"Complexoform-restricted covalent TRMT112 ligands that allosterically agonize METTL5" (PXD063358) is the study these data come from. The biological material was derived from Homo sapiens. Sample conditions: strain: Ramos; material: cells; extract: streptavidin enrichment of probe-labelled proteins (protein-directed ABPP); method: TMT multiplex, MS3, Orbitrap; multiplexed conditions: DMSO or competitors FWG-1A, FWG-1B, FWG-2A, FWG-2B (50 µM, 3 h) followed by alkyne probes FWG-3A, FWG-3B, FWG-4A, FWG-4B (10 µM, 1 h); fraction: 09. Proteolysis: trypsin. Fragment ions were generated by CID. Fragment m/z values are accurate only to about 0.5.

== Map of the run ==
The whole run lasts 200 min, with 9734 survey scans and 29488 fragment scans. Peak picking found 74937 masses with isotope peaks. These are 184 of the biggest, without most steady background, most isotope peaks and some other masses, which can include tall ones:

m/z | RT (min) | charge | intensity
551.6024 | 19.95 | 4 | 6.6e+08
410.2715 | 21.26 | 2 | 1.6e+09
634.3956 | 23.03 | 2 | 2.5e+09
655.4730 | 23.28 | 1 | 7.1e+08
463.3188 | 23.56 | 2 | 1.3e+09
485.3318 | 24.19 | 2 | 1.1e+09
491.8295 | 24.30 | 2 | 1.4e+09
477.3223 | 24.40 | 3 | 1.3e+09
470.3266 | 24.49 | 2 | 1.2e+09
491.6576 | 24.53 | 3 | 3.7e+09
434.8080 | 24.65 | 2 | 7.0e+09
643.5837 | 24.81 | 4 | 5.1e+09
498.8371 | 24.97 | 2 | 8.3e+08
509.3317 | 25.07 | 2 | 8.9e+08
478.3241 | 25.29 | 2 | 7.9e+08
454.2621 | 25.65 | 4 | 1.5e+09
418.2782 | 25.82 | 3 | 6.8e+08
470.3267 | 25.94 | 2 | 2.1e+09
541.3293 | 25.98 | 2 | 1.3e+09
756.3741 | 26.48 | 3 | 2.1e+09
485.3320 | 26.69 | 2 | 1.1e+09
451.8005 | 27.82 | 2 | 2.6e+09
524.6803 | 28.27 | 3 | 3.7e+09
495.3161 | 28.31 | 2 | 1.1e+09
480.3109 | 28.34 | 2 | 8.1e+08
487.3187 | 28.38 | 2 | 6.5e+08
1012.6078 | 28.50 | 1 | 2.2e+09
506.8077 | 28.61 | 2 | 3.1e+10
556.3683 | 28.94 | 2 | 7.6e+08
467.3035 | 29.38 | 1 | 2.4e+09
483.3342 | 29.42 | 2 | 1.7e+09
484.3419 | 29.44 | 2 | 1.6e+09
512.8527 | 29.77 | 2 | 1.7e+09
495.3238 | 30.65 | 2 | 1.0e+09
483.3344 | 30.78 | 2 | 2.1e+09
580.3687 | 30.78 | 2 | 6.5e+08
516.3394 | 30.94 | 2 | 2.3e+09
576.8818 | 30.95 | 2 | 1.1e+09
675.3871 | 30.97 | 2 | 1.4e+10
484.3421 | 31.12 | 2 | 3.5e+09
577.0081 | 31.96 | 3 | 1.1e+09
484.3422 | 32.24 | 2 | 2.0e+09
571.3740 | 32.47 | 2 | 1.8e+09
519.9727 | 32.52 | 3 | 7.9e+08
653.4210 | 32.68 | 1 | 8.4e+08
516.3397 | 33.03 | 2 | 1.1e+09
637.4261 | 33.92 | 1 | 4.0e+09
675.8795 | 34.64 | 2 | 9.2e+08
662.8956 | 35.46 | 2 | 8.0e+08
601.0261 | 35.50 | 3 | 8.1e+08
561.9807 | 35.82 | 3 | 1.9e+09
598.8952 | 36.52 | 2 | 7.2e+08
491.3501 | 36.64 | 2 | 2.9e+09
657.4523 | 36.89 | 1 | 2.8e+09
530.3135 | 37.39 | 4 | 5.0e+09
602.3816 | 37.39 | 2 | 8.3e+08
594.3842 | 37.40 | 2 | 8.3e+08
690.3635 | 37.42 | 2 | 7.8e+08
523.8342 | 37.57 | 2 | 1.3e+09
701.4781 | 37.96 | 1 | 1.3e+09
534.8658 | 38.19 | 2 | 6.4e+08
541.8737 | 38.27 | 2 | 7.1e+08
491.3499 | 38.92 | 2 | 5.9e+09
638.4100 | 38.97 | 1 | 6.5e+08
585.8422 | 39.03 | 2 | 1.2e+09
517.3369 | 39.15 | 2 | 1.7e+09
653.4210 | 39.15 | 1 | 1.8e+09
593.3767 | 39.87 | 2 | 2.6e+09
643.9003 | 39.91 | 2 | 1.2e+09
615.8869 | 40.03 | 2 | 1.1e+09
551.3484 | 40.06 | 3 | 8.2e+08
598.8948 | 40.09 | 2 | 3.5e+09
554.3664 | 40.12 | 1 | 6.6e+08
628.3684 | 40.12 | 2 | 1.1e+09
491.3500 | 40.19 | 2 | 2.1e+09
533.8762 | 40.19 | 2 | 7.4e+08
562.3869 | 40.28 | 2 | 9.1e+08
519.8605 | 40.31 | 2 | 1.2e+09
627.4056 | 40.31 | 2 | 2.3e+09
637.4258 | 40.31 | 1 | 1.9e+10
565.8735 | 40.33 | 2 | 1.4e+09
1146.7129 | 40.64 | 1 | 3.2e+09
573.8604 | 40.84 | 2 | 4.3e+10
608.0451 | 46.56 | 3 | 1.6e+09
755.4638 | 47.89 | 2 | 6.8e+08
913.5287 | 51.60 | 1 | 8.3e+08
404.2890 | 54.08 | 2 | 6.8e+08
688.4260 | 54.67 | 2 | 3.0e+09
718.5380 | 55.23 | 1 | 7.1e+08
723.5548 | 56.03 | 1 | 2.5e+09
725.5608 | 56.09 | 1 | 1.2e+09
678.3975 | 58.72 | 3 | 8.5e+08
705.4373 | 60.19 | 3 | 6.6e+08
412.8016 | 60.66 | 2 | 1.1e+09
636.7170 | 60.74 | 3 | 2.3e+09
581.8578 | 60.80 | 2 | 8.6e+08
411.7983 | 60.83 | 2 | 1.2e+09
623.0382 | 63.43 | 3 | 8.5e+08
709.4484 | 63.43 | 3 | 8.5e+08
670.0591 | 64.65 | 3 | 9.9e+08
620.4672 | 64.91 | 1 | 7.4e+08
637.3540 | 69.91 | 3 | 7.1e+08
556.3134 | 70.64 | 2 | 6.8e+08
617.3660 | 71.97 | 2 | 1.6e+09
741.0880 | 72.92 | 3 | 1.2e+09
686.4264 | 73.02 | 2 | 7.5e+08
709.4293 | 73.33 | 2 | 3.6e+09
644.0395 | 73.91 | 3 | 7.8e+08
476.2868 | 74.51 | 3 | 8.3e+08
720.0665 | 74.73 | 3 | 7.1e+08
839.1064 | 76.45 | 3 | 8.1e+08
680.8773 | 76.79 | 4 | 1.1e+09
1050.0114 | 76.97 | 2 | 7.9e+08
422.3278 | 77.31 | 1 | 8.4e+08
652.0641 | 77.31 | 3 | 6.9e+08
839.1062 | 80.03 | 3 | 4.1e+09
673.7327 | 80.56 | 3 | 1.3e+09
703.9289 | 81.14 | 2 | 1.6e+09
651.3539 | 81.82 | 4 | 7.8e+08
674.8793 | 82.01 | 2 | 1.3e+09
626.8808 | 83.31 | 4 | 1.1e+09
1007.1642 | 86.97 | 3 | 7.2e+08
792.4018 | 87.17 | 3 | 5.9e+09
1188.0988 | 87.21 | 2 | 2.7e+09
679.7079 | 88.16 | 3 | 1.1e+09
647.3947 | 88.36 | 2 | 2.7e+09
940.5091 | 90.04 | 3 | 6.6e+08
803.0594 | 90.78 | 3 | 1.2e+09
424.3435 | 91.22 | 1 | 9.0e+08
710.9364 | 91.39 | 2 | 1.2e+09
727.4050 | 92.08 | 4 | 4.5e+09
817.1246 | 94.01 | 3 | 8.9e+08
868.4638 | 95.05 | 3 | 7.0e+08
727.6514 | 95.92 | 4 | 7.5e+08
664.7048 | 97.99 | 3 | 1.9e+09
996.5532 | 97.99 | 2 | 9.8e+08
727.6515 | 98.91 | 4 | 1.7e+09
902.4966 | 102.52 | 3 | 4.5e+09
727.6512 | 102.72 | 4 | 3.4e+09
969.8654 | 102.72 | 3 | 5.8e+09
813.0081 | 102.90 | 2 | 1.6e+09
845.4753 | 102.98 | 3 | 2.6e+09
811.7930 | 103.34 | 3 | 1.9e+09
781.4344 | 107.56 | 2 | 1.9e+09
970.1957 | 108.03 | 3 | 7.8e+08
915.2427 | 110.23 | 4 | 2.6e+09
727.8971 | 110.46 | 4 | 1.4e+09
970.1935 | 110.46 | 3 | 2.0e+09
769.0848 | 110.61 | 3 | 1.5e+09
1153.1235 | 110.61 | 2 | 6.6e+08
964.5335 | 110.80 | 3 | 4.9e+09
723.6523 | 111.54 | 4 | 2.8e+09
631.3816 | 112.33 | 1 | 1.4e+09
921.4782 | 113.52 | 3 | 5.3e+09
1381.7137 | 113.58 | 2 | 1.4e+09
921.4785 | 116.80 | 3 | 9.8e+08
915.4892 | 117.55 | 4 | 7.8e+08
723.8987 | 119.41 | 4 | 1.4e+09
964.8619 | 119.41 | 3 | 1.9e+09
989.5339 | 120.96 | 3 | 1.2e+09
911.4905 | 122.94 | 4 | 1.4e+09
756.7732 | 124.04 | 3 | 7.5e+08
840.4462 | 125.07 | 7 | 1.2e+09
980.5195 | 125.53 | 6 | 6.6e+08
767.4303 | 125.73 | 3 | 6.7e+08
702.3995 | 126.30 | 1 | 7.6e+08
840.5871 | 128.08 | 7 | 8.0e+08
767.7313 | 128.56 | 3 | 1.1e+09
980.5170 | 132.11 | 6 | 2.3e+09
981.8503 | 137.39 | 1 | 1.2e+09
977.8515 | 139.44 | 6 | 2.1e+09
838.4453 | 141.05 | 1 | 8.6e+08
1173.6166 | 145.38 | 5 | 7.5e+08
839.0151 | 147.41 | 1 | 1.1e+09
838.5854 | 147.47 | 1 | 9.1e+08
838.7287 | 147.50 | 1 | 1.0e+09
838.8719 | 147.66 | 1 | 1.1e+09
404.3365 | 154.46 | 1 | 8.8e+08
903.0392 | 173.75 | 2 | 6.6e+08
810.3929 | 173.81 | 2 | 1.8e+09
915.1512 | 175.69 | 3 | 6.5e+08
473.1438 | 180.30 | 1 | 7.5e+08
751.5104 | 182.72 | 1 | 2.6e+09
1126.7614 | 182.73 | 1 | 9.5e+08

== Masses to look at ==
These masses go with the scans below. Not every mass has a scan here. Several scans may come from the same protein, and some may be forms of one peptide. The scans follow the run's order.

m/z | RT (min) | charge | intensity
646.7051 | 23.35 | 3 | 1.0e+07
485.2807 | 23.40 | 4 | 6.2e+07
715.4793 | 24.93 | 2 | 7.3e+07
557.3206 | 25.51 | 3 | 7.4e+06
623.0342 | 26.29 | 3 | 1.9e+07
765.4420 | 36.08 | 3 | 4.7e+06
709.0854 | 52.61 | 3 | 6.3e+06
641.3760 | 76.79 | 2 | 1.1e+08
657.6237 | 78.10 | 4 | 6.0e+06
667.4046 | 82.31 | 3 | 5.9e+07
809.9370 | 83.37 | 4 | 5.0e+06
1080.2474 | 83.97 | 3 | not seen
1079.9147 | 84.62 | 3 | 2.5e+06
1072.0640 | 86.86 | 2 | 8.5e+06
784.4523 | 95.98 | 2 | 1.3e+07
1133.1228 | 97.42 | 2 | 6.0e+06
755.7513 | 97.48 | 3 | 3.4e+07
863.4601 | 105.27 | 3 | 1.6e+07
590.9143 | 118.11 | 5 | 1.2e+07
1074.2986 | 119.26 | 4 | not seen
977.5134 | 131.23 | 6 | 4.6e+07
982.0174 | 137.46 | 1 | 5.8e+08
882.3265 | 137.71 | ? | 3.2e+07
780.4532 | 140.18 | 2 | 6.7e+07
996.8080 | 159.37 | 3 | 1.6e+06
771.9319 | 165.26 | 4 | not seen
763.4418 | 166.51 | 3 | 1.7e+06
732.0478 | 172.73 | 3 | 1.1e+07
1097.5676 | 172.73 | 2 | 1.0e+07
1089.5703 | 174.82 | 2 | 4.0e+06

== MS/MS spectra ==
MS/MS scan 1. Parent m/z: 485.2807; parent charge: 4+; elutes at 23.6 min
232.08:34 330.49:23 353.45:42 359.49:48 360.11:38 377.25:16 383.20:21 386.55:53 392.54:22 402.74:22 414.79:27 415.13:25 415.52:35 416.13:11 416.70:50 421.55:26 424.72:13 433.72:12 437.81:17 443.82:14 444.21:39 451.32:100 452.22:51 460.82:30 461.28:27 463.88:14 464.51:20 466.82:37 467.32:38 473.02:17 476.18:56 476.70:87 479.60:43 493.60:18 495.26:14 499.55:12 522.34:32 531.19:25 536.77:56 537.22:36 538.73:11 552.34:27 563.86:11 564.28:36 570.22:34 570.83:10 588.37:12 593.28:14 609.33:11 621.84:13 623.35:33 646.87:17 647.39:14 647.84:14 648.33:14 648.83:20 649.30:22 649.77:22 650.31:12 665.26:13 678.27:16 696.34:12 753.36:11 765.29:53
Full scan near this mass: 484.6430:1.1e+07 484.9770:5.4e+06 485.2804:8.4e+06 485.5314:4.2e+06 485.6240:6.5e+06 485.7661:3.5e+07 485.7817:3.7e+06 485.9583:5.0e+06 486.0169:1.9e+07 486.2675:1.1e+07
Putative peptide: [TMTpro]-FTRPEHLGSSAK[TMTpro]
Posterior probability: 99%
From: Ubiquitin carboxyl-terminal hydrolase 22 (USP22, Q9UPT9) (or a close relative)
Peak labels:
m/z 433.72: y6++
m/z 444.21: b9+++
m/z 451.32: y1
m/z 522.34: y2
m/z 536.77: b6++
m/z 593.28: b7++
m/z 609.33: y3
m/z 621.84: b8++
m/z 665.26: b9++
m/z 696.34: y4
m/z 753.36: y5

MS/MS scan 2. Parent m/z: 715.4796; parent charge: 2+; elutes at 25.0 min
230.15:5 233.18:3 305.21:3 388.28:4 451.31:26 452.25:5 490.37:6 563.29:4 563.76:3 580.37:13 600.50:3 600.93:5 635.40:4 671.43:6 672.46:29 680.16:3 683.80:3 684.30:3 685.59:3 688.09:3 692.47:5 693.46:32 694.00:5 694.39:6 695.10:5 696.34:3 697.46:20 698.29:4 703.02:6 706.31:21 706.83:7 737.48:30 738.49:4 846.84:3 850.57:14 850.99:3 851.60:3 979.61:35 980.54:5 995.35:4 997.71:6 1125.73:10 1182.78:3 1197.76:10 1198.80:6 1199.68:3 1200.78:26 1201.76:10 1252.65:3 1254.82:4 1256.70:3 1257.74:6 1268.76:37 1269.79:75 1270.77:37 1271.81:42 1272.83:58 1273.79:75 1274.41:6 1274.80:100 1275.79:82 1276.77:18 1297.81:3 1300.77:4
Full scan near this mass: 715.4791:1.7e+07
Putative peptide: no peptide assigned

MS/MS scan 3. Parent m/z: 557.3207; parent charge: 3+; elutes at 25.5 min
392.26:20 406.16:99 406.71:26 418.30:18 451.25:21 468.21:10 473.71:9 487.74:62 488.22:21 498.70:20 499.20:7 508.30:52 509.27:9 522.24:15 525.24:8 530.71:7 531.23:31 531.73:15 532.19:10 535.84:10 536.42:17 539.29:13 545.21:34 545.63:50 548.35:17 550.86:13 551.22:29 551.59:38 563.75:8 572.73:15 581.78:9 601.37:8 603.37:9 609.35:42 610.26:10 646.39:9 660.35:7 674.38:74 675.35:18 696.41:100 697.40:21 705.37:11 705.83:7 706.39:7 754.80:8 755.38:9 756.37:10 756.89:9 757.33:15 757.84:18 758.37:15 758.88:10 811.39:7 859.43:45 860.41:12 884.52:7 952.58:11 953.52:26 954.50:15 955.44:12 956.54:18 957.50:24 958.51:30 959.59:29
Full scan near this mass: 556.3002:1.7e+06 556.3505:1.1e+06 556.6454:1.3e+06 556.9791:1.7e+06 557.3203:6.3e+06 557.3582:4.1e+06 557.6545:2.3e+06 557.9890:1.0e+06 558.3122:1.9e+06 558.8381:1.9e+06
Putative peptide: [TMTpro]-LNAAHYSTGK[TMTpro]
Posterior probability: 99%
From: RING-type E3 ubiquitin-protein ligase PPIL2 (PPIL2, Q13356)
Peak labels:
m/z 406.16: b5++
m/z 418.30: b1
m/z 451.25: y1
m/z 487.74: b6++
m/z 498.70: y6++
m/z 508.30: y2
m/z 509.27: y2 iso1
m/z 531.23: b7++
m/z 551.59: prec-H2O+++
m/z 581.78: b8++
m/z 601.37: b9-H2O++
m/z 603.37: b3
m/z 609.35: y3
m/z 646.39: a4
m/z 674.38: b4
m/z 675.35: b4 iso1
m/z 696.41: y4
m/z 697.40: y4 iso1
m/z 811.39: b5
m/z 859.43: y5
m/z 860.41: y5 iso1
m/z 956.54: b6-H2O

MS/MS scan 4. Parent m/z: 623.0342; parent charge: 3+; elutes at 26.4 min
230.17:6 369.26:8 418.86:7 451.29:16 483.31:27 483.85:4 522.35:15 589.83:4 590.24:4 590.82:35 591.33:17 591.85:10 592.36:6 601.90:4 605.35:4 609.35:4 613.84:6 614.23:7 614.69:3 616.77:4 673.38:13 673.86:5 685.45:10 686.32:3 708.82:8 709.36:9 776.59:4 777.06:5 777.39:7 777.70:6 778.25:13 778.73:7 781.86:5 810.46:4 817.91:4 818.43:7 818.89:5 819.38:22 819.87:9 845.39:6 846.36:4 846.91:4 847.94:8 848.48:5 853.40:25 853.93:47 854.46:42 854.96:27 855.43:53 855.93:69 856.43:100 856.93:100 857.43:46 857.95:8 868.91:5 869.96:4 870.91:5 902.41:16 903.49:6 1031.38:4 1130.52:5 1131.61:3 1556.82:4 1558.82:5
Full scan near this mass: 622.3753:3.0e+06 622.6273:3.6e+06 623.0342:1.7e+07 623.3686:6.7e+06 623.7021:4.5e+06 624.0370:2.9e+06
Putative peptide: [TMTpro]-K[TMTpro]VEGC[Carbamidomethyl]YAK[TMTpro]
Posterior probability: 90%
From: Leukocyte surface antigen CD53 (CD53, P19397)
Peak labels:
m/z 369.26: b1++
m/z 418.86: b2++
m/z 451.29: y1
m/z 483.31: b3++
m/z 522.35: y2
m/z 673.38: b6++
m/z 685.45: y3
m/z 686.32: y3 iso1
m/z 708.82: b7++
m/z 819.38: b2-NH3
m/z 845.39: y4
m/z 846.36: y4 iso1
m/z 902.41: y5
m/z 903.49: y5 iso1
m/z 1031.38: y6
m/z 1130.52: y7
m/z 1131.61: y7 iso1

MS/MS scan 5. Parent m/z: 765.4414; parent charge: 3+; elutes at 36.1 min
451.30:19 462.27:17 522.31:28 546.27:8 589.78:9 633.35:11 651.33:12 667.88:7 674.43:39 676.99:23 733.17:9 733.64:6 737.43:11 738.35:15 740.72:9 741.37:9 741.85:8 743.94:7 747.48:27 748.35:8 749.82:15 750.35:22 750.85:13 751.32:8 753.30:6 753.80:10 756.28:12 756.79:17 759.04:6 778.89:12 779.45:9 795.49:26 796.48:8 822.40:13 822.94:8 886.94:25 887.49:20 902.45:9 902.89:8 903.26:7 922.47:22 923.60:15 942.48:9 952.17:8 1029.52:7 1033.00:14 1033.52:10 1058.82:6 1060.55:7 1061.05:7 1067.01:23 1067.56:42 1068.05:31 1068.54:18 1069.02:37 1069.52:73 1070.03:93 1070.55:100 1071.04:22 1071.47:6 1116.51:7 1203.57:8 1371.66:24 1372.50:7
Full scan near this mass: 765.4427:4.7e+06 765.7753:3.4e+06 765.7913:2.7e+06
Putative peptide: [TMTpro]-SVK[TMTpro]PASSSFGSEAK[TMTpro]
Posterior probability: 99%
From: Ribosomal biogenesis protein LAS1L (LAS1L, Q9Y4W2)
Peak labels:
m/z 451.30: y1
m/z 462.27: b3++
m/z 522.31: y2
m/z 546.27: b5++
m/z 589.78: b6++
m/z 633.35: b7++ or y3-H2O
m/z 651.33: y3
m/z 667.88: b8-H2O++
m/z 676.99: b8++
m/z 738.35: y4
m/z 741.37: b9-H2O++
m/z 750.35: b9++
m/z 778.89: b10++
m/z 795.49: y5
m/z 796.48: y5 iso1
m/z 822.40: b11++
m/z 886.94: b12++
m/z 902.45: y12++
m/z 922.47: b13++
m/z 942.48: y6
m/z 952.17: y13++
m/z 1029.52: y7
m/z 1116.51: y8
m/z 1203.57: y9
m/z 1371.66: y11
m/z 1372.50: y11 iso1

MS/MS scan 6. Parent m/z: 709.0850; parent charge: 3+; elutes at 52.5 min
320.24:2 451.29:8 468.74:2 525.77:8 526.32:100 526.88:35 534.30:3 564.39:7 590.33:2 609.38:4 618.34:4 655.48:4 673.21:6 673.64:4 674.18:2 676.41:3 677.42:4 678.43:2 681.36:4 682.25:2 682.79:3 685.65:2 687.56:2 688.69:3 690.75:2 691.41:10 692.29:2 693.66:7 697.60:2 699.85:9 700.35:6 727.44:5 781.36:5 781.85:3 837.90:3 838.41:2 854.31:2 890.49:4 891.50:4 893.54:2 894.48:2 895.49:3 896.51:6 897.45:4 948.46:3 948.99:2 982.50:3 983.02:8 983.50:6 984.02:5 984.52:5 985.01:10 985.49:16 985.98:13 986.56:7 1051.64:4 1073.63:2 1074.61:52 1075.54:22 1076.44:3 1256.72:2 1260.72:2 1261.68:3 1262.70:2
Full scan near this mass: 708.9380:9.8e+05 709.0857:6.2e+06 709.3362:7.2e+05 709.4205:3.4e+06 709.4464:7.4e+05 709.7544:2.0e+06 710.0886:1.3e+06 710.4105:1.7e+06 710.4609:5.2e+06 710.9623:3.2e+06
Putative peptide: [TMTpro]-AK[TMTpro]QDPSYYLK[TMTpro]
Posterior probability: 99%
From: RING-type E3 ubiquitin-protein ligase PPIL2 (PPIL2, Q13356)
Peak labels:
m/z 451.29: y1
m/z 468.74: b3++
m/z 526.32: b4++
m/z 564.39: y2
m/z 618.34: b6++
m/z 699.85: b7++
m/z 727.44: y3
m/z 781.36: b8++
m/z 837.90: b9++
m/z 890.49: y4
m/z 1051.64: b4
m/z 1074.61: y6
m/z 1075.54: y6 iso1

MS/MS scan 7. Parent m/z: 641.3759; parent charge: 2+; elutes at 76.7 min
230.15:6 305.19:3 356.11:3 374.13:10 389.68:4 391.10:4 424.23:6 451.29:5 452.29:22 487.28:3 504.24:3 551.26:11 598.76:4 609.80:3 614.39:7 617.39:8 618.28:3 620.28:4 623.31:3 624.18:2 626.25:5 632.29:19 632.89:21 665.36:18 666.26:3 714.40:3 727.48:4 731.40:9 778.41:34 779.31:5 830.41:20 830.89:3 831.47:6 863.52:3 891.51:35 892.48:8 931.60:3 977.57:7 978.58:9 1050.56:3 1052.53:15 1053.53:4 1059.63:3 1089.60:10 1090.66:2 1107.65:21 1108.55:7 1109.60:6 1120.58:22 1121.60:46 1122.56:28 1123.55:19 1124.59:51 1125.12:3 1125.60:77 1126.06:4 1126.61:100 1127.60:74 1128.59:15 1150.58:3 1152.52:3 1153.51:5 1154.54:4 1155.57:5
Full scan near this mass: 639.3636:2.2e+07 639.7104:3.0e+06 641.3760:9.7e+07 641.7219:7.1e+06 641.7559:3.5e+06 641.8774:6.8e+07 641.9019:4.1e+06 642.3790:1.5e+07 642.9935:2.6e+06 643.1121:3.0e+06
Putative peptide: [TMTpro]-FVNLISER
Posterior probability: 99%
From: Ribosomal biogenesis protein LAS1L (LAS1L, Q9Y4W2)
Peak labels:
m/z 374.13: y3-NH3
m/z 391.10: y3
m/z 424.23: a1
m/z 452.29: b1
m/z 487.28: y4-NH3
m/z 504.24: y4
m/z 551.26: b2
m/z 617.39: y5
m/z 618.28: y5 iso1
m/z 632.29: prec-H2O++
m/z 665.36: b3
m/z 666.26: b3 iso1
m/z 714.40: y6-NH3
m/z 731.40: y6
m/z 778.41: b4
m/z 779.31: b4 iso1
m/z 830.41: y7
m/z 863.52: a5
m/z 891.51: b5
m/z 892.48: b5 iso1
m/z 978.58: b6
m/z 1089.60: b7-H2O
m/z 1107.65: b7
m/z 1108.55: b7 iso1

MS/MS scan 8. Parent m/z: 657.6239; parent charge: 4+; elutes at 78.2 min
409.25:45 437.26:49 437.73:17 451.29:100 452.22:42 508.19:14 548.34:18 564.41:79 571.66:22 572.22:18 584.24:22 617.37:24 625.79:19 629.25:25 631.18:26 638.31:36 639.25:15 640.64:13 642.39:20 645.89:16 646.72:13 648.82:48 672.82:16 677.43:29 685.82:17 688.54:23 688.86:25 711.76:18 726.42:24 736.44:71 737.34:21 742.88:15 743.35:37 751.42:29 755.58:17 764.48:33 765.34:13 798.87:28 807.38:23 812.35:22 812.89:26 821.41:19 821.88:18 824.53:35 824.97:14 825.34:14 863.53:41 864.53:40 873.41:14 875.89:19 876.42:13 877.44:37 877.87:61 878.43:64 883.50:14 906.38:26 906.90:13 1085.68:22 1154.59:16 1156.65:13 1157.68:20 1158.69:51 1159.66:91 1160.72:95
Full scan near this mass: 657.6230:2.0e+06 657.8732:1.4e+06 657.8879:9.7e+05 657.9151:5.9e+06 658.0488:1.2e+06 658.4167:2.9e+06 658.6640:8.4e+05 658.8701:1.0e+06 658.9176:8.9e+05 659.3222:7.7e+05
Putative peptide: [TMTpro]-AIQFLHQDSPSLIHGDIK[TMTpro]
Posterior probability: 99%
From: Interleukin-1 receptor-associated kinase 1 (IRAK1, P51617)
Peak labels:
m/z 437.26: y5++
m/z 451.29: y1
m/z 452.22: y1 iso1
m/z 564.41: y2
m/z 617.37: b3
m/z 642.39: y9++
m/z 672.82: b9++
m/z 685.82: y10++
m/z 736.44: y4
m/z 737.34: y4 iso1
m/z 743.35: y11++
m/z 764.48: b4
m/z 765.34: b4 iso1
m/z 807.38: y12++
m/z 821.41: b12++
m/z 873.41: y5
m/z 875.89: y13++
m/z 878.43: b13++

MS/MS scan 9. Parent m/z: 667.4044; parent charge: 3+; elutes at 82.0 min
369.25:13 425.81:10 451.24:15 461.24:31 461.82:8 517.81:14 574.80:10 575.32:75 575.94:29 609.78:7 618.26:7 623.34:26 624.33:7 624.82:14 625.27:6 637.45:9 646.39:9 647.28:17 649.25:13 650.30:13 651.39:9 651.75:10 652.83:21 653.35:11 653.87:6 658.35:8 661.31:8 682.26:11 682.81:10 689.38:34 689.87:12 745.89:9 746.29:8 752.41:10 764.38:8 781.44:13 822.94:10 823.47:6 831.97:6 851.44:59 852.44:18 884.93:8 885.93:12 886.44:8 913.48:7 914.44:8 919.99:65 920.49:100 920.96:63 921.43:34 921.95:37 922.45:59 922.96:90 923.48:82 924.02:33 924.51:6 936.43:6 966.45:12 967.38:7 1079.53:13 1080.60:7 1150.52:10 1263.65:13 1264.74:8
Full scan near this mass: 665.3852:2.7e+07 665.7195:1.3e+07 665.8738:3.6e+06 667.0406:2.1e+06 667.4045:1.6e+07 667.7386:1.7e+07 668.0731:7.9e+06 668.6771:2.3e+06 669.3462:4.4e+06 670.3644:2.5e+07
Putative peptide: [TMTpro]-K[TMTpro]LALDVEIATYR
Posterior probability: 99%
From: Keratin, type II cytoskeletal 2 epidermal (KRT2, P35908) (or a close relative), a common contaminant
Peak labels:
m/z 369.25: b1++
m/z 425.81: b2++
m/z 461.24: b3++
m/z 517.81: b4++
m/z 575.32: b5++
m/z 575.94: y10++
m/z 623.34: y5
m/z 624.33: y5 iso1
m/z 624.82: b6++
m/z 689.38: b7++
m/z 745.89: b8++
m/z 752.41: y6
m/z 781.44: b9++
m/z 822.94: b10-H2O++
m/z 831.97: b10++
m/z 851.44: y7
m/z 852.44: y7 iso1
m/z 913.48: b11++
m/z 966.45: y8
m/z 967.38: y8 iso1
m/z 1079.53: y9
m/z 1080.60: y9 iso1
m/z 1150.52: y10
m/z 1263.65: y11
m/z 1264.74: y11 iso1

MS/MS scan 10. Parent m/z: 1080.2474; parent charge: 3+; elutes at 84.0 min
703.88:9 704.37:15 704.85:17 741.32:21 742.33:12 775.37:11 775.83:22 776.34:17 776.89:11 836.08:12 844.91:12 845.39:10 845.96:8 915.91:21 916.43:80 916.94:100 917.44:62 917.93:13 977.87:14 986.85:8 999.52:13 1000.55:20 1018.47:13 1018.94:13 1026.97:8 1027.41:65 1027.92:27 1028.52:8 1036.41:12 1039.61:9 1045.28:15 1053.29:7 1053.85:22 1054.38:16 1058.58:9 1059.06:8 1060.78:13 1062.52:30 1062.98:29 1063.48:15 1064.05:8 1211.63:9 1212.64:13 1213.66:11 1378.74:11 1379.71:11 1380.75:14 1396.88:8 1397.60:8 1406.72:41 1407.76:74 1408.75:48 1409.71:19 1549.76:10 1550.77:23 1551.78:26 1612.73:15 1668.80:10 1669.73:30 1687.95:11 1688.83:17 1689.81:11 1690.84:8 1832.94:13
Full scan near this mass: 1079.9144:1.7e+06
Putative peptide: unknown

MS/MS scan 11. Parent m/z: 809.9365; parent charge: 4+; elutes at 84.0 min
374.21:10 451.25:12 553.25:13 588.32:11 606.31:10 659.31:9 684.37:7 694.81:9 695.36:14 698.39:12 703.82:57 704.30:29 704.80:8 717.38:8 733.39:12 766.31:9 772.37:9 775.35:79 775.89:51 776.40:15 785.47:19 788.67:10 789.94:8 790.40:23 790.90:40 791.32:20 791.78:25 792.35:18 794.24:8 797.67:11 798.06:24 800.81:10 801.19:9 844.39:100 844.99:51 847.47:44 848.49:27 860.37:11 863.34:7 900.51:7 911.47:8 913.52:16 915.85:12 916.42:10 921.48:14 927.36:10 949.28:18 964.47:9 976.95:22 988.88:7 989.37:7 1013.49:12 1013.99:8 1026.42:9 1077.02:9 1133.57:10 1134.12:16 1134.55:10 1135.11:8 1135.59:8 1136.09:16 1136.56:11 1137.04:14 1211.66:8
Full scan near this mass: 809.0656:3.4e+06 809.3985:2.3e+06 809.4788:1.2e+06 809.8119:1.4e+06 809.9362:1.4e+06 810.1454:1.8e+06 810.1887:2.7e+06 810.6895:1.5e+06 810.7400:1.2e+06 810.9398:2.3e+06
Putative peptide: [TMTpro]-LRPQSAQSSFPPSPGPSPDVQLATLAQR
Posterior probability: 90%
From: Lipid droplet-regulating VLDL assembly factor AUP1 (AUP1, Q9Y679)
Peak labels:
m/z 374.21: y3
m/z 588.32: y5
m/z 606.31: y11++
m/z 659.31: y6
m/z 698.39: y13++
m/z 703.82: b10++
m/z 772.37: y7
m/z 775.35: y15++
m/z 801.19: b12++
m/z 844.39: b13++
m/z 900.51: y8
m/z 915.85: y18++
m/z 921.48: b15++
m/z 989.37: y19++
m/z 1013.49: b17++
m/z 1077.02: y21++
m/z 1211.66: y11

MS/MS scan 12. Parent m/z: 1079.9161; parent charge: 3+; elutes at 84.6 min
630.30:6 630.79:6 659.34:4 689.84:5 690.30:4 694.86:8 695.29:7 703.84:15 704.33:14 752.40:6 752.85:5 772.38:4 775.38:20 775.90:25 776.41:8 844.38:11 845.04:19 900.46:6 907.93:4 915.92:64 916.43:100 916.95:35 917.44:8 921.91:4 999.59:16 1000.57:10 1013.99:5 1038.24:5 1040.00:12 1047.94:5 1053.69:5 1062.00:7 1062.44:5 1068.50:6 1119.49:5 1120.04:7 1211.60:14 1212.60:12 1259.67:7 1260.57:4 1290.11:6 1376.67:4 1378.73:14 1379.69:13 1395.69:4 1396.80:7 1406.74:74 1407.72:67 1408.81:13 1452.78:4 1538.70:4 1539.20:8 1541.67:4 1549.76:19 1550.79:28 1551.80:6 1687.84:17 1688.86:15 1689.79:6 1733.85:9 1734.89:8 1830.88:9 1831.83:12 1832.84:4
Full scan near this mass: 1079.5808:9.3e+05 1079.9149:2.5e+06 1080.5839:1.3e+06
Putative peptide: [TMTpro]-LRPQSAQSSFPPSPGPSPDVQLATLAQR selected as M+1
Posterior probability: 85%
From: Lipid droplet-regulating VLDL assembly factor AUP1 (AUP1, Q9Y679)
Peak labels:
m/z 630.30: b9++
m/z 659.34: y6
m/z 703.84: b10++
m/z 752.40: b11++
m/z 772.38: y7
m/z 775.90: y15++
m/z 844.38: b13++
m/z 900.46: y8
m/z 916.43: y18++
m/z 999.59: y9
m/z 1000.57: y9 iso1
m/z 1013.99: b17++
m/z 1062.00: b18++
m/z 1120.04: b19++
m/z 1211.60: y11
m/z 1212.60: y11 iso1
m/z 1259.67: b9
m/z 1260.57: b9 iso1
m/z 1378.73: a10 or y13-NH3
m/z 1395.69: y13
m/z 1406.74: b10
m/z 1407.72: b10 iso1
m/z 1452.78: y14
m/z 1549.76: y15
m/z 1687.84: b13
m/z 1688.86: b13 iso1
m/z 1733.85: y17
m/z 1734.89: y17 iso1
m/z 1830.88: y18
m/z 1831.83: y18 iso1

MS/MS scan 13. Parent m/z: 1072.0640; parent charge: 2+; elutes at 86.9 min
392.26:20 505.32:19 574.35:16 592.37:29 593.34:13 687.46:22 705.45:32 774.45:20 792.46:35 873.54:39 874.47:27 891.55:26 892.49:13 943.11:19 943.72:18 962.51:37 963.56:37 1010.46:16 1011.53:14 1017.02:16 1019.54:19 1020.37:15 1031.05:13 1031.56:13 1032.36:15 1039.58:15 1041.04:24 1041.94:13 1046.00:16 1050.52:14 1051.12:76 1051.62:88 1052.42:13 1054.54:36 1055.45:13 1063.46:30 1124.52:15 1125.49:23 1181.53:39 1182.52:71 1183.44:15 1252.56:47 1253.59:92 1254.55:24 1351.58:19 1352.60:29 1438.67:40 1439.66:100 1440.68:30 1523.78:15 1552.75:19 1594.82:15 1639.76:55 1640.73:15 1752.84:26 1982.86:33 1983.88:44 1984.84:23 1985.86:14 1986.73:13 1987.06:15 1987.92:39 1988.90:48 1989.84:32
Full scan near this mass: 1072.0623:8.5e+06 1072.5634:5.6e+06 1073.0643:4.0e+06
Putative peptide: [TMTpro]-SISISVAGGGGGFGAAGGFGGR
Posterior probability: 90%
From: Keratin, type II cytoskeletal 2 epidermal (KRT2, P35908) (or a close relative), a common contaminant
Peak labels:
m/z 392.26: b1
m/z 505.32: b2
m/z 574.35: b3-H2O
m/z 592.37: b3
m/z 593.34: b3 iso1
m/z 687.46: b4-H2O
m/z 705.45: b4
m/z 774.45: b5-H2O
m/z 792.46: b5
m/z 873.54: b6-H2O
m/z 874.47: b6-H2O iso1
m/z 891.55: b6
m/z 892.49: b6 iso1
m/z 962.51: b7
m/z 1010.46: y12
m/z 1019.54: b8
m/z 1020.37: b8 iso1
m/z 1050.52: y13-NH3
m/z 1063.46: prec-H2O++
m/z 1124.52: y14
m/z 1181.53: y15
m/z 1252.56: y16
m/z 1351.58: y17
m/z 1438.67: y18

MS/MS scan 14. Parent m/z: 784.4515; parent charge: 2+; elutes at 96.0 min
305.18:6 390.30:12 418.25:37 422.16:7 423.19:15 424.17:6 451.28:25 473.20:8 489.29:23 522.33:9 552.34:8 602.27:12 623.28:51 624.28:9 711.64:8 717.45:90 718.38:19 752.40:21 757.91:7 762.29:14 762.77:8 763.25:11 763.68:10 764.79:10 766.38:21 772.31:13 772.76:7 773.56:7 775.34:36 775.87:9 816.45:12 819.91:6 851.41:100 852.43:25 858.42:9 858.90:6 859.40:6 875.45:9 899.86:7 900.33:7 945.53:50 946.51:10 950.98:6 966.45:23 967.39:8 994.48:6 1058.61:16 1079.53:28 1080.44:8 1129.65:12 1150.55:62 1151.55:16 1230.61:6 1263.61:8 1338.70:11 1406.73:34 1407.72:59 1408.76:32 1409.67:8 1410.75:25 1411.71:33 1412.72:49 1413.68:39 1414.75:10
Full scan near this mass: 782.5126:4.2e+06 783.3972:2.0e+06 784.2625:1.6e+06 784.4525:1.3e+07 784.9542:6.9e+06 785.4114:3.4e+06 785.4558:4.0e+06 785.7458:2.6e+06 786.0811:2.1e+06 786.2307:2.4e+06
Relative to scan 9, this peptide measures about 432.30 Da lighter. Shared peaks include that scan's y5, y6, y7, y8, y9 and y10.
Putative peptide: [TMTpro]-LALDVEIATYR
Posterior probability: 99%
From: Keratin, type II cytoskeletal 2 epidermal (KRT2, P35908) (or a close relative), a common contaminant
Peak labels:
m/z 390.30: a1
m/z 418.25: b1
m/z 422.16: y3-NH3
m/z 489.29: b2
m/z 602.27: b3
m/z 623.28: y5
m/z 624.28: y5 iso1
m/z 717.45: b4
m/z 718.38: b4 iso1
m/z 752.40: y6
m/z 775.34: prec-H2O++
m/z 816.45: b5
m/z 851.41: y7
m/z 852.43: y7 iso1
m/z 945.53: b6
m/z 946.51: b6 iso1
m/z 966.45: y8
m/z 967.39: y8 iso1
m/z 1058.61: b7
m/z 1079.53: y9
m/z 1080.44: y9 iso1
m/z 1129.65: b8
m/z 1150.55: y10
m/z 1151.55: y10 iso1
m/z 1230.61: b9

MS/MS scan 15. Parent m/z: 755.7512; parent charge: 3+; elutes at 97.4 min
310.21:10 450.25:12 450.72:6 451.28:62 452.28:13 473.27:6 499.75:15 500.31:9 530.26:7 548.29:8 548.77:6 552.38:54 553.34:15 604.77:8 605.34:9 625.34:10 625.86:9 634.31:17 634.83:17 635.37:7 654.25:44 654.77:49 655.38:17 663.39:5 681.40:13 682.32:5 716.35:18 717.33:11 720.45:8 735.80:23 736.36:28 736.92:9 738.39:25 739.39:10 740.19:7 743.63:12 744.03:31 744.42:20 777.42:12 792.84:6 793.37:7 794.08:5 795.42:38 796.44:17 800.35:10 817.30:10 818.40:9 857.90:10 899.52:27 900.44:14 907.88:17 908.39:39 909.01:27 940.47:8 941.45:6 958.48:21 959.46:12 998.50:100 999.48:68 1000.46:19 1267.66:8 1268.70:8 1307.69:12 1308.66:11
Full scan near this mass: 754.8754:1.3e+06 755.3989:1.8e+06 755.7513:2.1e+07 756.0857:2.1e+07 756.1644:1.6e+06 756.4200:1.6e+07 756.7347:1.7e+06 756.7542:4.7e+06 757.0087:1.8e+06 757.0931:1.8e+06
Putative peptide: [TMTpro]-C[Carbamidomethyl]YTAVVPLVYGGETK[TMTpro]
Posterior probability: 99%
From: Immunoglobulin J chain (JCHAIN, P01591)
Peak labels:
m/z 451.28: y1
m/z 452.28: y1 iso1
m/z 548.29: b7++
m/z 552.38: y2
m/z 553.34: y2 iso1
m/z 605.34: b8++
m/z 625.34: y9-H2O++
m/z 634.83: y9++
m/z 654.77: b9++
m/z 663.39: y3-H2O
m/z 681.40: y3
m/z 682.32: y3 iso1
m/z 720.45: y4-H2O
m/z 736.36: b10++
m/z 738.39: y4
m/z 739.39: y4 iso1
m/z 777.42: y5-H2O
m/z 793.37: b12++
m/z 795.42: y5
m/z 796.44: y5 iso1
m/z 800.35: b4
m/z 857.90: b13++
m/z 899.52: b5
m/z 900.44: b5 iso1
m/z 908.39: b14++
m/z 940.47: y6-H2O
m/z 958.48: y6
m/z 959.46: y6 iso1
m/z 998.50: b6
m/z 999.48: b6 iso1
m/z 1267.66: y9
m/z 1268.70: y9 iso1
m/z 1307.69: b9
m/z 1308.66: b9 iso1

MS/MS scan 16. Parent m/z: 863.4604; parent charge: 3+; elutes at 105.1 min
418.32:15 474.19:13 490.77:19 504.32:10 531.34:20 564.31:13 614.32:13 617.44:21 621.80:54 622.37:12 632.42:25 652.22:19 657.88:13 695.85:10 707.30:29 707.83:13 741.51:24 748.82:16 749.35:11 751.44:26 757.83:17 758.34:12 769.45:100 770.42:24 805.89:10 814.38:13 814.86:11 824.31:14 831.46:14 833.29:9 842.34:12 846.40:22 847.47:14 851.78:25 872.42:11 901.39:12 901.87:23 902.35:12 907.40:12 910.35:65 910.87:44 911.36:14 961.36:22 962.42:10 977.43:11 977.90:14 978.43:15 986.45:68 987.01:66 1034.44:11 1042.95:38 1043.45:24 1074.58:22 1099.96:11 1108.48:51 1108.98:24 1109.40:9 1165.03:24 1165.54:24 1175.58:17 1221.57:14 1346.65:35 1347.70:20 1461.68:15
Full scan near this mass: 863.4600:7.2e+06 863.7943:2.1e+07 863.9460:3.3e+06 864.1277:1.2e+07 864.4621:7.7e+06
Putative peptide: none found

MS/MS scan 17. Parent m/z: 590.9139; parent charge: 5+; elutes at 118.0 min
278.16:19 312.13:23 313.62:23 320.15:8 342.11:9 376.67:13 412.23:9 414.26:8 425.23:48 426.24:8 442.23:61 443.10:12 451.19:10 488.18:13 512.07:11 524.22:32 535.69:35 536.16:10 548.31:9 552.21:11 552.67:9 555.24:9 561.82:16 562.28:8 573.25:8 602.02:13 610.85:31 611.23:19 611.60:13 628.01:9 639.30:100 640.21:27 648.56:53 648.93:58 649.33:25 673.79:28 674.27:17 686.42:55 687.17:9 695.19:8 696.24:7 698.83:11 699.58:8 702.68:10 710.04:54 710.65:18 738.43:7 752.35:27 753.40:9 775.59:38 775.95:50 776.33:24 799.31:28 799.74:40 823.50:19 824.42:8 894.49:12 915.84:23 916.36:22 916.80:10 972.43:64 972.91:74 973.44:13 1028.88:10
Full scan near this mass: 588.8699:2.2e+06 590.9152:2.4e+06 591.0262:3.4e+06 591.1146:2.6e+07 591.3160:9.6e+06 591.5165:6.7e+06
Putative peptide: [TMTpro]-HLAGYEQQDAHEFLIAALDVLHR
Posterior probability: 99%
From: Ubiquitin carboxyl-terminal hydrolase 22 (USP22, Q9UPT9)
Peak labels:
m/z 278.16: b2++
m/z 312.13: y2
m/z 313.62: b3++
m/z 320.15: y5++
m/z 376.67: y6++
m/z 412.23: y7++
m/z 414.26: a1
m/z 425.23: y3
m/z 426.24: y3 iso1
m/z 442.23: b1
m/z 443.10: b1 iso1
m/z 488.18: b6++
m/z 524.22: y4
m/z 535.69: y14+++
m/z 552.21: b7++
m/z 555.24: b2
m/z 562.28: b12+++
m/z 639.30: y5
m/z 640.21: y5 iso1
m/z 648.93: b14+++
m/z 673.79: b9++
m/z 686.42: b15+++
m/z 698.83: y12++
m/z 752.35: y6
m/z 753.40: y6 iso1
m/z 775.95: y20+++
m/z 799.74: y21+++
m/z 823.50: y7
m/z 824.42: y7 iso1
m/z 894.49: y8
m/z 915.84: b13++
m/z 972.91: b14++
m/z 1028.88: b15++

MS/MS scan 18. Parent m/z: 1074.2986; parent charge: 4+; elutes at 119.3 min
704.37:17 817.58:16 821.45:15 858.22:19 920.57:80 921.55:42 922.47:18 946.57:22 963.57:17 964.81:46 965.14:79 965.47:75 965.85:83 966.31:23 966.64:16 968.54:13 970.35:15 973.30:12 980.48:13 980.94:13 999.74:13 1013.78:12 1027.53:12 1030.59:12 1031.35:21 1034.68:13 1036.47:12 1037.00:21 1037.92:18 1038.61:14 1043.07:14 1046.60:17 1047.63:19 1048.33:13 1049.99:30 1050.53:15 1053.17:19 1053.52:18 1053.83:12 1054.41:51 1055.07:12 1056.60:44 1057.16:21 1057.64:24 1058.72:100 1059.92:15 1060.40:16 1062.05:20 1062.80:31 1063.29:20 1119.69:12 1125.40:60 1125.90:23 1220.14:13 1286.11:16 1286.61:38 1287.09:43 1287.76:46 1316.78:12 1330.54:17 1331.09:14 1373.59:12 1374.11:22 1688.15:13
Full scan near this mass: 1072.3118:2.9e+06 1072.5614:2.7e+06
Putative peptide: unidentified

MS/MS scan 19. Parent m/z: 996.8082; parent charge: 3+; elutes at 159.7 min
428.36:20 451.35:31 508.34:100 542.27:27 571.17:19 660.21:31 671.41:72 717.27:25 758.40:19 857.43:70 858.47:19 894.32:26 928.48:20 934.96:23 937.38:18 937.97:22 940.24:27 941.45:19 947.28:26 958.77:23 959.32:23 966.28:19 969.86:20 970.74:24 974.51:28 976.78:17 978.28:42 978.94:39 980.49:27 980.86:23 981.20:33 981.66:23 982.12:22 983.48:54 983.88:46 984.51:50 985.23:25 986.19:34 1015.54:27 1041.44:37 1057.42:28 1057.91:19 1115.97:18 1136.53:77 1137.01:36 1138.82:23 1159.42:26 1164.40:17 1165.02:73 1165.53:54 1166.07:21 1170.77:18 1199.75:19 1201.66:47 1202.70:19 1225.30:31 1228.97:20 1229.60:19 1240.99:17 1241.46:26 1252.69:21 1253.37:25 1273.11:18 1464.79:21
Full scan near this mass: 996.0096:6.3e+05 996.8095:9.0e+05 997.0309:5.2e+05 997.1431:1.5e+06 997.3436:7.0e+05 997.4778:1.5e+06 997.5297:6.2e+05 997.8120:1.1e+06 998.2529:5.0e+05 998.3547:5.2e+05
Putative peptide: [Acetyl]-SWESGAGPGLGSQGM[Oxidation]DLVWSAWYGK[TMTpro]
Posterior probability: 99%
From: Ribosomal biogenesis protein LAS1L (LAS1L, Q9Y4W2)
Peak labels:
m/z 451.35: y1
m/z 508.34: y2
m/z 571.17: b5-H2O
m/z 660.21: b6
m/z 671.41: y3
m/z 717.27: b7
m/z 857.43: y4
m/z 858.47: y4 iso1
m/z 894.32: b18++
m/z 928.48: y5
m/z 974.51: y14++
m/z 1015.54: y6
m/z 1041.44: b11
m/z 1136.53: y18++
m/z 1159.42: b22++
m/z 1165.02: y19++
m/z 1201.66: y7
m/z 1202.70: y7 iso1
m/z 1228.97: y21++
m/z 1240.99: b23++
m/z 1273.11: y22++

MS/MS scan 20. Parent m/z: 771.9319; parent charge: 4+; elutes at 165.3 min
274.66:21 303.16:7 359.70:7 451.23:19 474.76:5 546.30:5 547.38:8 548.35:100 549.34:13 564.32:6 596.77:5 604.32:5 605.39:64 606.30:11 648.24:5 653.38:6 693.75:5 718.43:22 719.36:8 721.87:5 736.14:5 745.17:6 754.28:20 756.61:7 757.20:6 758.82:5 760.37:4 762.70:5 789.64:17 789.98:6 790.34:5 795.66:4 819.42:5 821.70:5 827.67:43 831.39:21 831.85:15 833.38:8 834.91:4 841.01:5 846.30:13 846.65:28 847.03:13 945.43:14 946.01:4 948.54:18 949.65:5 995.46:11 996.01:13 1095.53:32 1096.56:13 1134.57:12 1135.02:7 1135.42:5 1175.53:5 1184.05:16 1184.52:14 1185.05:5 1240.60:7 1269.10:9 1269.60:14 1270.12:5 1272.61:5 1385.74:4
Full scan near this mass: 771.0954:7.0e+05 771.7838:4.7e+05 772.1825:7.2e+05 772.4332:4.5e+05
Putative peptide: [TMTpro]-LQTSVDFPLENLDLSQYVIGPK[TMTpro]
Posterior probability: 90%
From: Ubiquitin carboxyl-terminal hydrolase 8 (USP8, P40818)
Peak labels:
m/z 274.66: y2++
m/z 303.16: y3++
m/z 359.70: y4++
m/z 451.23: y1
m/z 546.30: b2
m/z 548.35: y2
m/z 549.34: y2 iso1
m/z 605.39: y3
m/z 606.30: y3 iso1
m/z 718.43: y4
m/z 719.36: y4 iso1
m/z 831.39: b12++
m/z 833.38: b5
m/z 945.43: b14++
m/z 948.54: b6
m/z 949.65: b6 iso1
m/z 996.01: y15++
m/z 1095.53: b7
m/z 1096.56: b7 iso1
m/z 1134.57: b17++
m/z 1184.05: b18++
m/z 1240.60: b19++
m/z 1269.60: b20++

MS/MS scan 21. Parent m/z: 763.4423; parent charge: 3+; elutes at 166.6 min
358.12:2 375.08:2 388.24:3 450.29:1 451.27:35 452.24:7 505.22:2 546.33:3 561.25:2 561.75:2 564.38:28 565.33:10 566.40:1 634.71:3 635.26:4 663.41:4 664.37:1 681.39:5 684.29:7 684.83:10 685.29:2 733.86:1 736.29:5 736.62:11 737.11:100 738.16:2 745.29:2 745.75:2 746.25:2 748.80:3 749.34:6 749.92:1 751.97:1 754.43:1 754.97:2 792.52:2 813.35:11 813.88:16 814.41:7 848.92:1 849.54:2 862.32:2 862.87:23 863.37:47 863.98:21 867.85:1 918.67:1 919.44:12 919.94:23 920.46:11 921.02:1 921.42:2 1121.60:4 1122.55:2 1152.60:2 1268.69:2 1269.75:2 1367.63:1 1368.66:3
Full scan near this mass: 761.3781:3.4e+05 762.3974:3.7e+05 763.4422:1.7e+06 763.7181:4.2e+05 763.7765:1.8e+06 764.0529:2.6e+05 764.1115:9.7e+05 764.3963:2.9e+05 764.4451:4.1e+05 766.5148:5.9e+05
Putative peptide: [TMTpro]-QINSFQVFVEEVLK[TMTpro]
Posterior probability: 99%
From: BTB/POZ domain-containing protein KCTD21 (KCTD21, Q4G0X4)
Peak labels:
m/z 451.27: y1
m/z 452.24: y1 iso1
m/z 561.25: b7++
m/z 564.38: y2
m/z 565.33: y2 iso1
m/z 634.71: b8++
m/z 663.41: y3
m/z 664.37: y3 iso1
m/z 684.83: b9++
m/z 748.80: b10++
m/z 813.88: b11++
m/z 863.37: b12++
m/z 919.44: b13++
m/z 1121.60: b7
m/z 1122.55: b7 iso1
m/z 1268.69: b8
m/z 1269.75: b8 iso1

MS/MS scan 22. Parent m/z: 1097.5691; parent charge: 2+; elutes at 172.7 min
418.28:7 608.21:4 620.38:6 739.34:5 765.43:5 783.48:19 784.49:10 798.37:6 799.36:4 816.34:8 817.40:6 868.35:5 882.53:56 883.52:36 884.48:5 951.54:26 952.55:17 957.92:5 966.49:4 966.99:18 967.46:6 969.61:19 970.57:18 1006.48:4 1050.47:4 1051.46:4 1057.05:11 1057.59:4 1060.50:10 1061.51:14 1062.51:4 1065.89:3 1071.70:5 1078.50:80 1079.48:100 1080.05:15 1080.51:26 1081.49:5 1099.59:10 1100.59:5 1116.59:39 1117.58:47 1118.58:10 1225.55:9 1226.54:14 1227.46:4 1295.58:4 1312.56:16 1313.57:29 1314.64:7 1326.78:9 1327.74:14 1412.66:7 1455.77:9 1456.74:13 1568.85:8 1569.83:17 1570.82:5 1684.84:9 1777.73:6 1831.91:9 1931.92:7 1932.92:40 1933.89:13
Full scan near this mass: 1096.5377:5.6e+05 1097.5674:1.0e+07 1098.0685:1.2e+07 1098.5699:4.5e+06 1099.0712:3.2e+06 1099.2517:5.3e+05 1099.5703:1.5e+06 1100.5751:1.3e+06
Putative peptide: [TMTpro]-ITTYVSFPLELDM[Oxidation]TPF
Posterior probability: 99%
From: Ubiquitin carboxyl-terminal hydrolase 22 (USP22, Q9UPT9)
Peak labels:
m/z 418.28: b1
m/z 608.21: y5-H2O
m/z 620.38: b3
m/z 739.34: y6
m/z 765.43: b4-H2O
m/z 783.48: b4
m/z 784.49: b4 iso1
m/z 868.35: y7
m/z 882.53: b5
m/z 883.52: b5 iso1
m/z 951.54: b6-H2O
m/z 952.55: b6-H2O iso1
m/z 969.61: b6
m/z 1060.50: y9-H2O
m/z 1078.50: y9
m/z 1099.59: b7-NH3
m/z 1100.59: b7-NH3 iso1
m/z 1116.59: b7
m/z 1225.55: y10
m/z 1312.56: y11
m/z 1326.78: b9
m/z 1455.77: b10
m/z 1568.85: b11
m/z 1931.92: b14

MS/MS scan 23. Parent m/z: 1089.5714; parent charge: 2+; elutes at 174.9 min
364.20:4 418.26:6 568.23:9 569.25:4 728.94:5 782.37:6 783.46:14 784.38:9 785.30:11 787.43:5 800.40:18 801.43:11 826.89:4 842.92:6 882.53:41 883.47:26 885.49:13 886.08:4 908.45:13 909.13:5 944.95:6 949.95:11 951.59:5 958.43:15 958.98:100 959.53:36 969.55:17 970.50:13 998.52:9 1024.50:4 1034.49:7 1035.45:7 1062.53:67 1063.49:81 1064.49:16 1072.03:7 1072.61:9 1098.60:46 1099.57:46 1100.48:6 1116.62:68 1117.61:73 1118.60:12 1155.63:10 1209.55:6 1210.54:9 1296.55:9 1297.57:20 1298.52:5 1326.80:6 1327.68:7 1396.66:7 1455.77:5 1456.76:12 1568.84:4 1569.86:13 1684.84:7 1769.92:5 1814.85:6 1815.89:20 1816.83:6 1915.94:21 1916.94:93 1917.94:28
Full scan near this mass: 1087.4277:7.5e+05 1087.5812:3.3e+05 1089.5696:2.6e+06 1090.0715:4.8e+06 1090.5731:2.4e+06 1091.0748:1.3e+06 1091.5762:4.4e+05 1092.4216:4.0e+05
Compared with scan 22, this peptide measures about 16.00 Da lighter. The peaks in common include scan 22's b1, b4, b5, b6, b7, b9, b10 and b11. Shifted by that mass: scan 22's b14 to 1915.94, y9 to 1062.53, y10 to 1209.55, y11 to 1296.55.
Putative peptide: [TMTpro]-ITTYVSFPLELDMTPF
Posterior probability: 99%
From: Ubiquitin carboxyl-terminal hydrolase 22 (USP22, Q9UPT9)
Peak labels:
m/z 364.20: y3
m/z 418.26: b1
m/z 783.46: b4
m/z 784.38: b4 iso1
m/z 882.53: b5
m/z 883.47: b5 iso1
m/z 951.59: b6-H2O
m/z 969.55: b6
m/z 970.50: b6 iso1
m/z 1062.53: y9
m/z 1098.60: b7-H2O
m/z 1116.62: b7
m/z 1209.55: y10
m/z 1296.55: y11
m/z 1326.80: b9
m/z 1455.77: b10
m/z 1568.84: b11
m/z 1814.85: b13
m/z 1915.94: b14

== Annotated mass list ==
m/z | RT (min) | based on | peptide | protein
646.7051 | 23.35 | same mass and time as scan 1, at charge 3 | [TMTpro]-FTRPEHLGSSAK[TMTpro] | USP22 (or a close relative)
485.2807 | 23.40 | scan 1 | [TMTpro]-FTRPEHLGSSAK[TMTpro] | USP22 (or a close relative)
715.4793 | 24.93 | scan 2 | not assigned | -
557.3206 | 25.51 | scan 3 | [TMTpro]-LNAAHYSTGK[TMTpro] | PPIL2
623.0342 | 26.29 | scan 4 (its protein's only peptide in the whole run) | [TMTpro]-K[TMTpro]VEGC[Carbamidomethyl]YAK[TMTpro] | CD53 (rests on one peptide)
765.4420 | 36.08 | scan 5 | [TMTpro]-SVK[TMTpro]PASSSFGSEAK[TMTpro] | LAS1L
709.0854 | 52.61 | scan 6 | [TMTpro]-AK[TMTpro]QDPSYYLK[TMTpro] | PPIL2
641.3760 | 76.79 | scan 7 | [TMTpro]-FVNLISER | LAS1L
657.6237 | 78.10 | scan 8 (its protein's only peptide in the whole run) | [TMTpro]-AIQFLHQDSPSLIHGDIK[TMTpro] | IRAK1 (rests on one peptide)
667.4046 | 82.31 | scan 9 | [TMTpro]-K[TMTpro]LALDVEIATYR | KRT2 (or a close relative), a contaminant
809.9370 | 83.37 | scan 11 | [TMTpro]-LRPQSAQSSFPPSPGPSPDVQLATLAQR | AUP1
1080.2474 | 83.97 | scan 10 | not assigned | -
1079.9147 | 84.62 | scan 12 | [TMTpro]-LRPQSAQSSFPPSPGPSPDVQLATLAQR selected as M+1 | AUP1
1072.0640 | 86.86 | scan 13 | [TMTpro]-SISISVAGGGGGFGAAGGFGGR | KRT2 (or a close relative), a contaminant
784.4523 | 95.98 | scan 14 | [TMTpro]-LALDVEIATYR | KRT2 (or a close relative), a contaminant
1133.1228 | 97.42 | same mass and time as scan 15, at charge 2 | [TMTpro]-C[Carbamidomethyl]YTAVVPLVYGGETK[TMTpro] | JCHAIN
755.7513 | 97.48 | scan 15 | [TMTpro]-C[Carbamidomethyl]YTAVVPLVYGGETK[TMTpro] | JCHAIN
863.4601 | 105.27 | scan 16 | not assigned | -
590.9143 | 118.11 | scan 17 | [TMTpro]-HLAGYEQQDAHEFLIAALDVLHR | USP22
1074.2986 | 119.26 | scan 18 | not assigned | -
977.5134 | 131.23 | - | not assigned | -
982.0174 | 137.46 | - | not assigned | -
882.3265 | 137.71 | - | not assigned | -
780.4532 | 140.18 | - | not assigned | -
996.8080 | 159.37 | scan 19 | [Acetyl]-SWESGAGPGLGSQGM[Oxidation]DLVWSAWYGK[TMTpro] | LAS1L
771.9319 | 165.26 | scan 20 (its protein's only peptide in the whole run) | [TMTpro]-LQTSVDFPLENLDLSQYVIGPK[TMTpro] | USP8 (rests on one peptide)
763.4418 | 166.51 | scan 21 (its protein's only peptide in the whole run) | [TMTpro]-QINSFQVFVEEVLK[TMTpro] | KCTD21 (rests on one peptide)
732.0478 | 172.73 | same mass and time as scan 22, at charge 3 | [TMTpro]-ITTYVSFPLELDM[Oxidation]TPF | USP22
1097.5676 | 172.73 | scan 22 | [TMTpro]-ITTYVSFPLELDM[Oxidation]TPF | USP22
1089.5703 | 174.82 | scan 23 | [TMTpro]-ITTYVSFPLELDMTPF | USP22

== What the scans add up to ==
- Scans 1, 17, 22 and 23: 3 peptides of Ubiquitin carboxyl-terminal hydrolase 22 (USP22, Q9UPT9). These scans cover residues 254-276, 369-380 and 422-437 of its 525 residues. 1 of the peptides could also come from a close relative.
- Scans 3 and 6: 2 peptides of RING-type E3 ubiquitin-protein ligase PPIL2 (PPIL2, Q13356). These scans cover residues 189-198 and 236-245 of its 520 residues.
- Scans 5, 7 and 19: 3 peptides of Ribosomal biogenesis protein LAS1L (LAS1L, Q9Y4W2). These scans cover residues 2-26, 122-129 and 538-551 of its 734 residues.
- Scans 9, 13 and 14: 3 peptides of Keratin, type II cytoskeletal 2 epidermal (KRT2, P35908), a common contaminant. These scans cover residues 71-92 and 470-481 of its 639 residues. 2 of the peptides could also come from a close relative.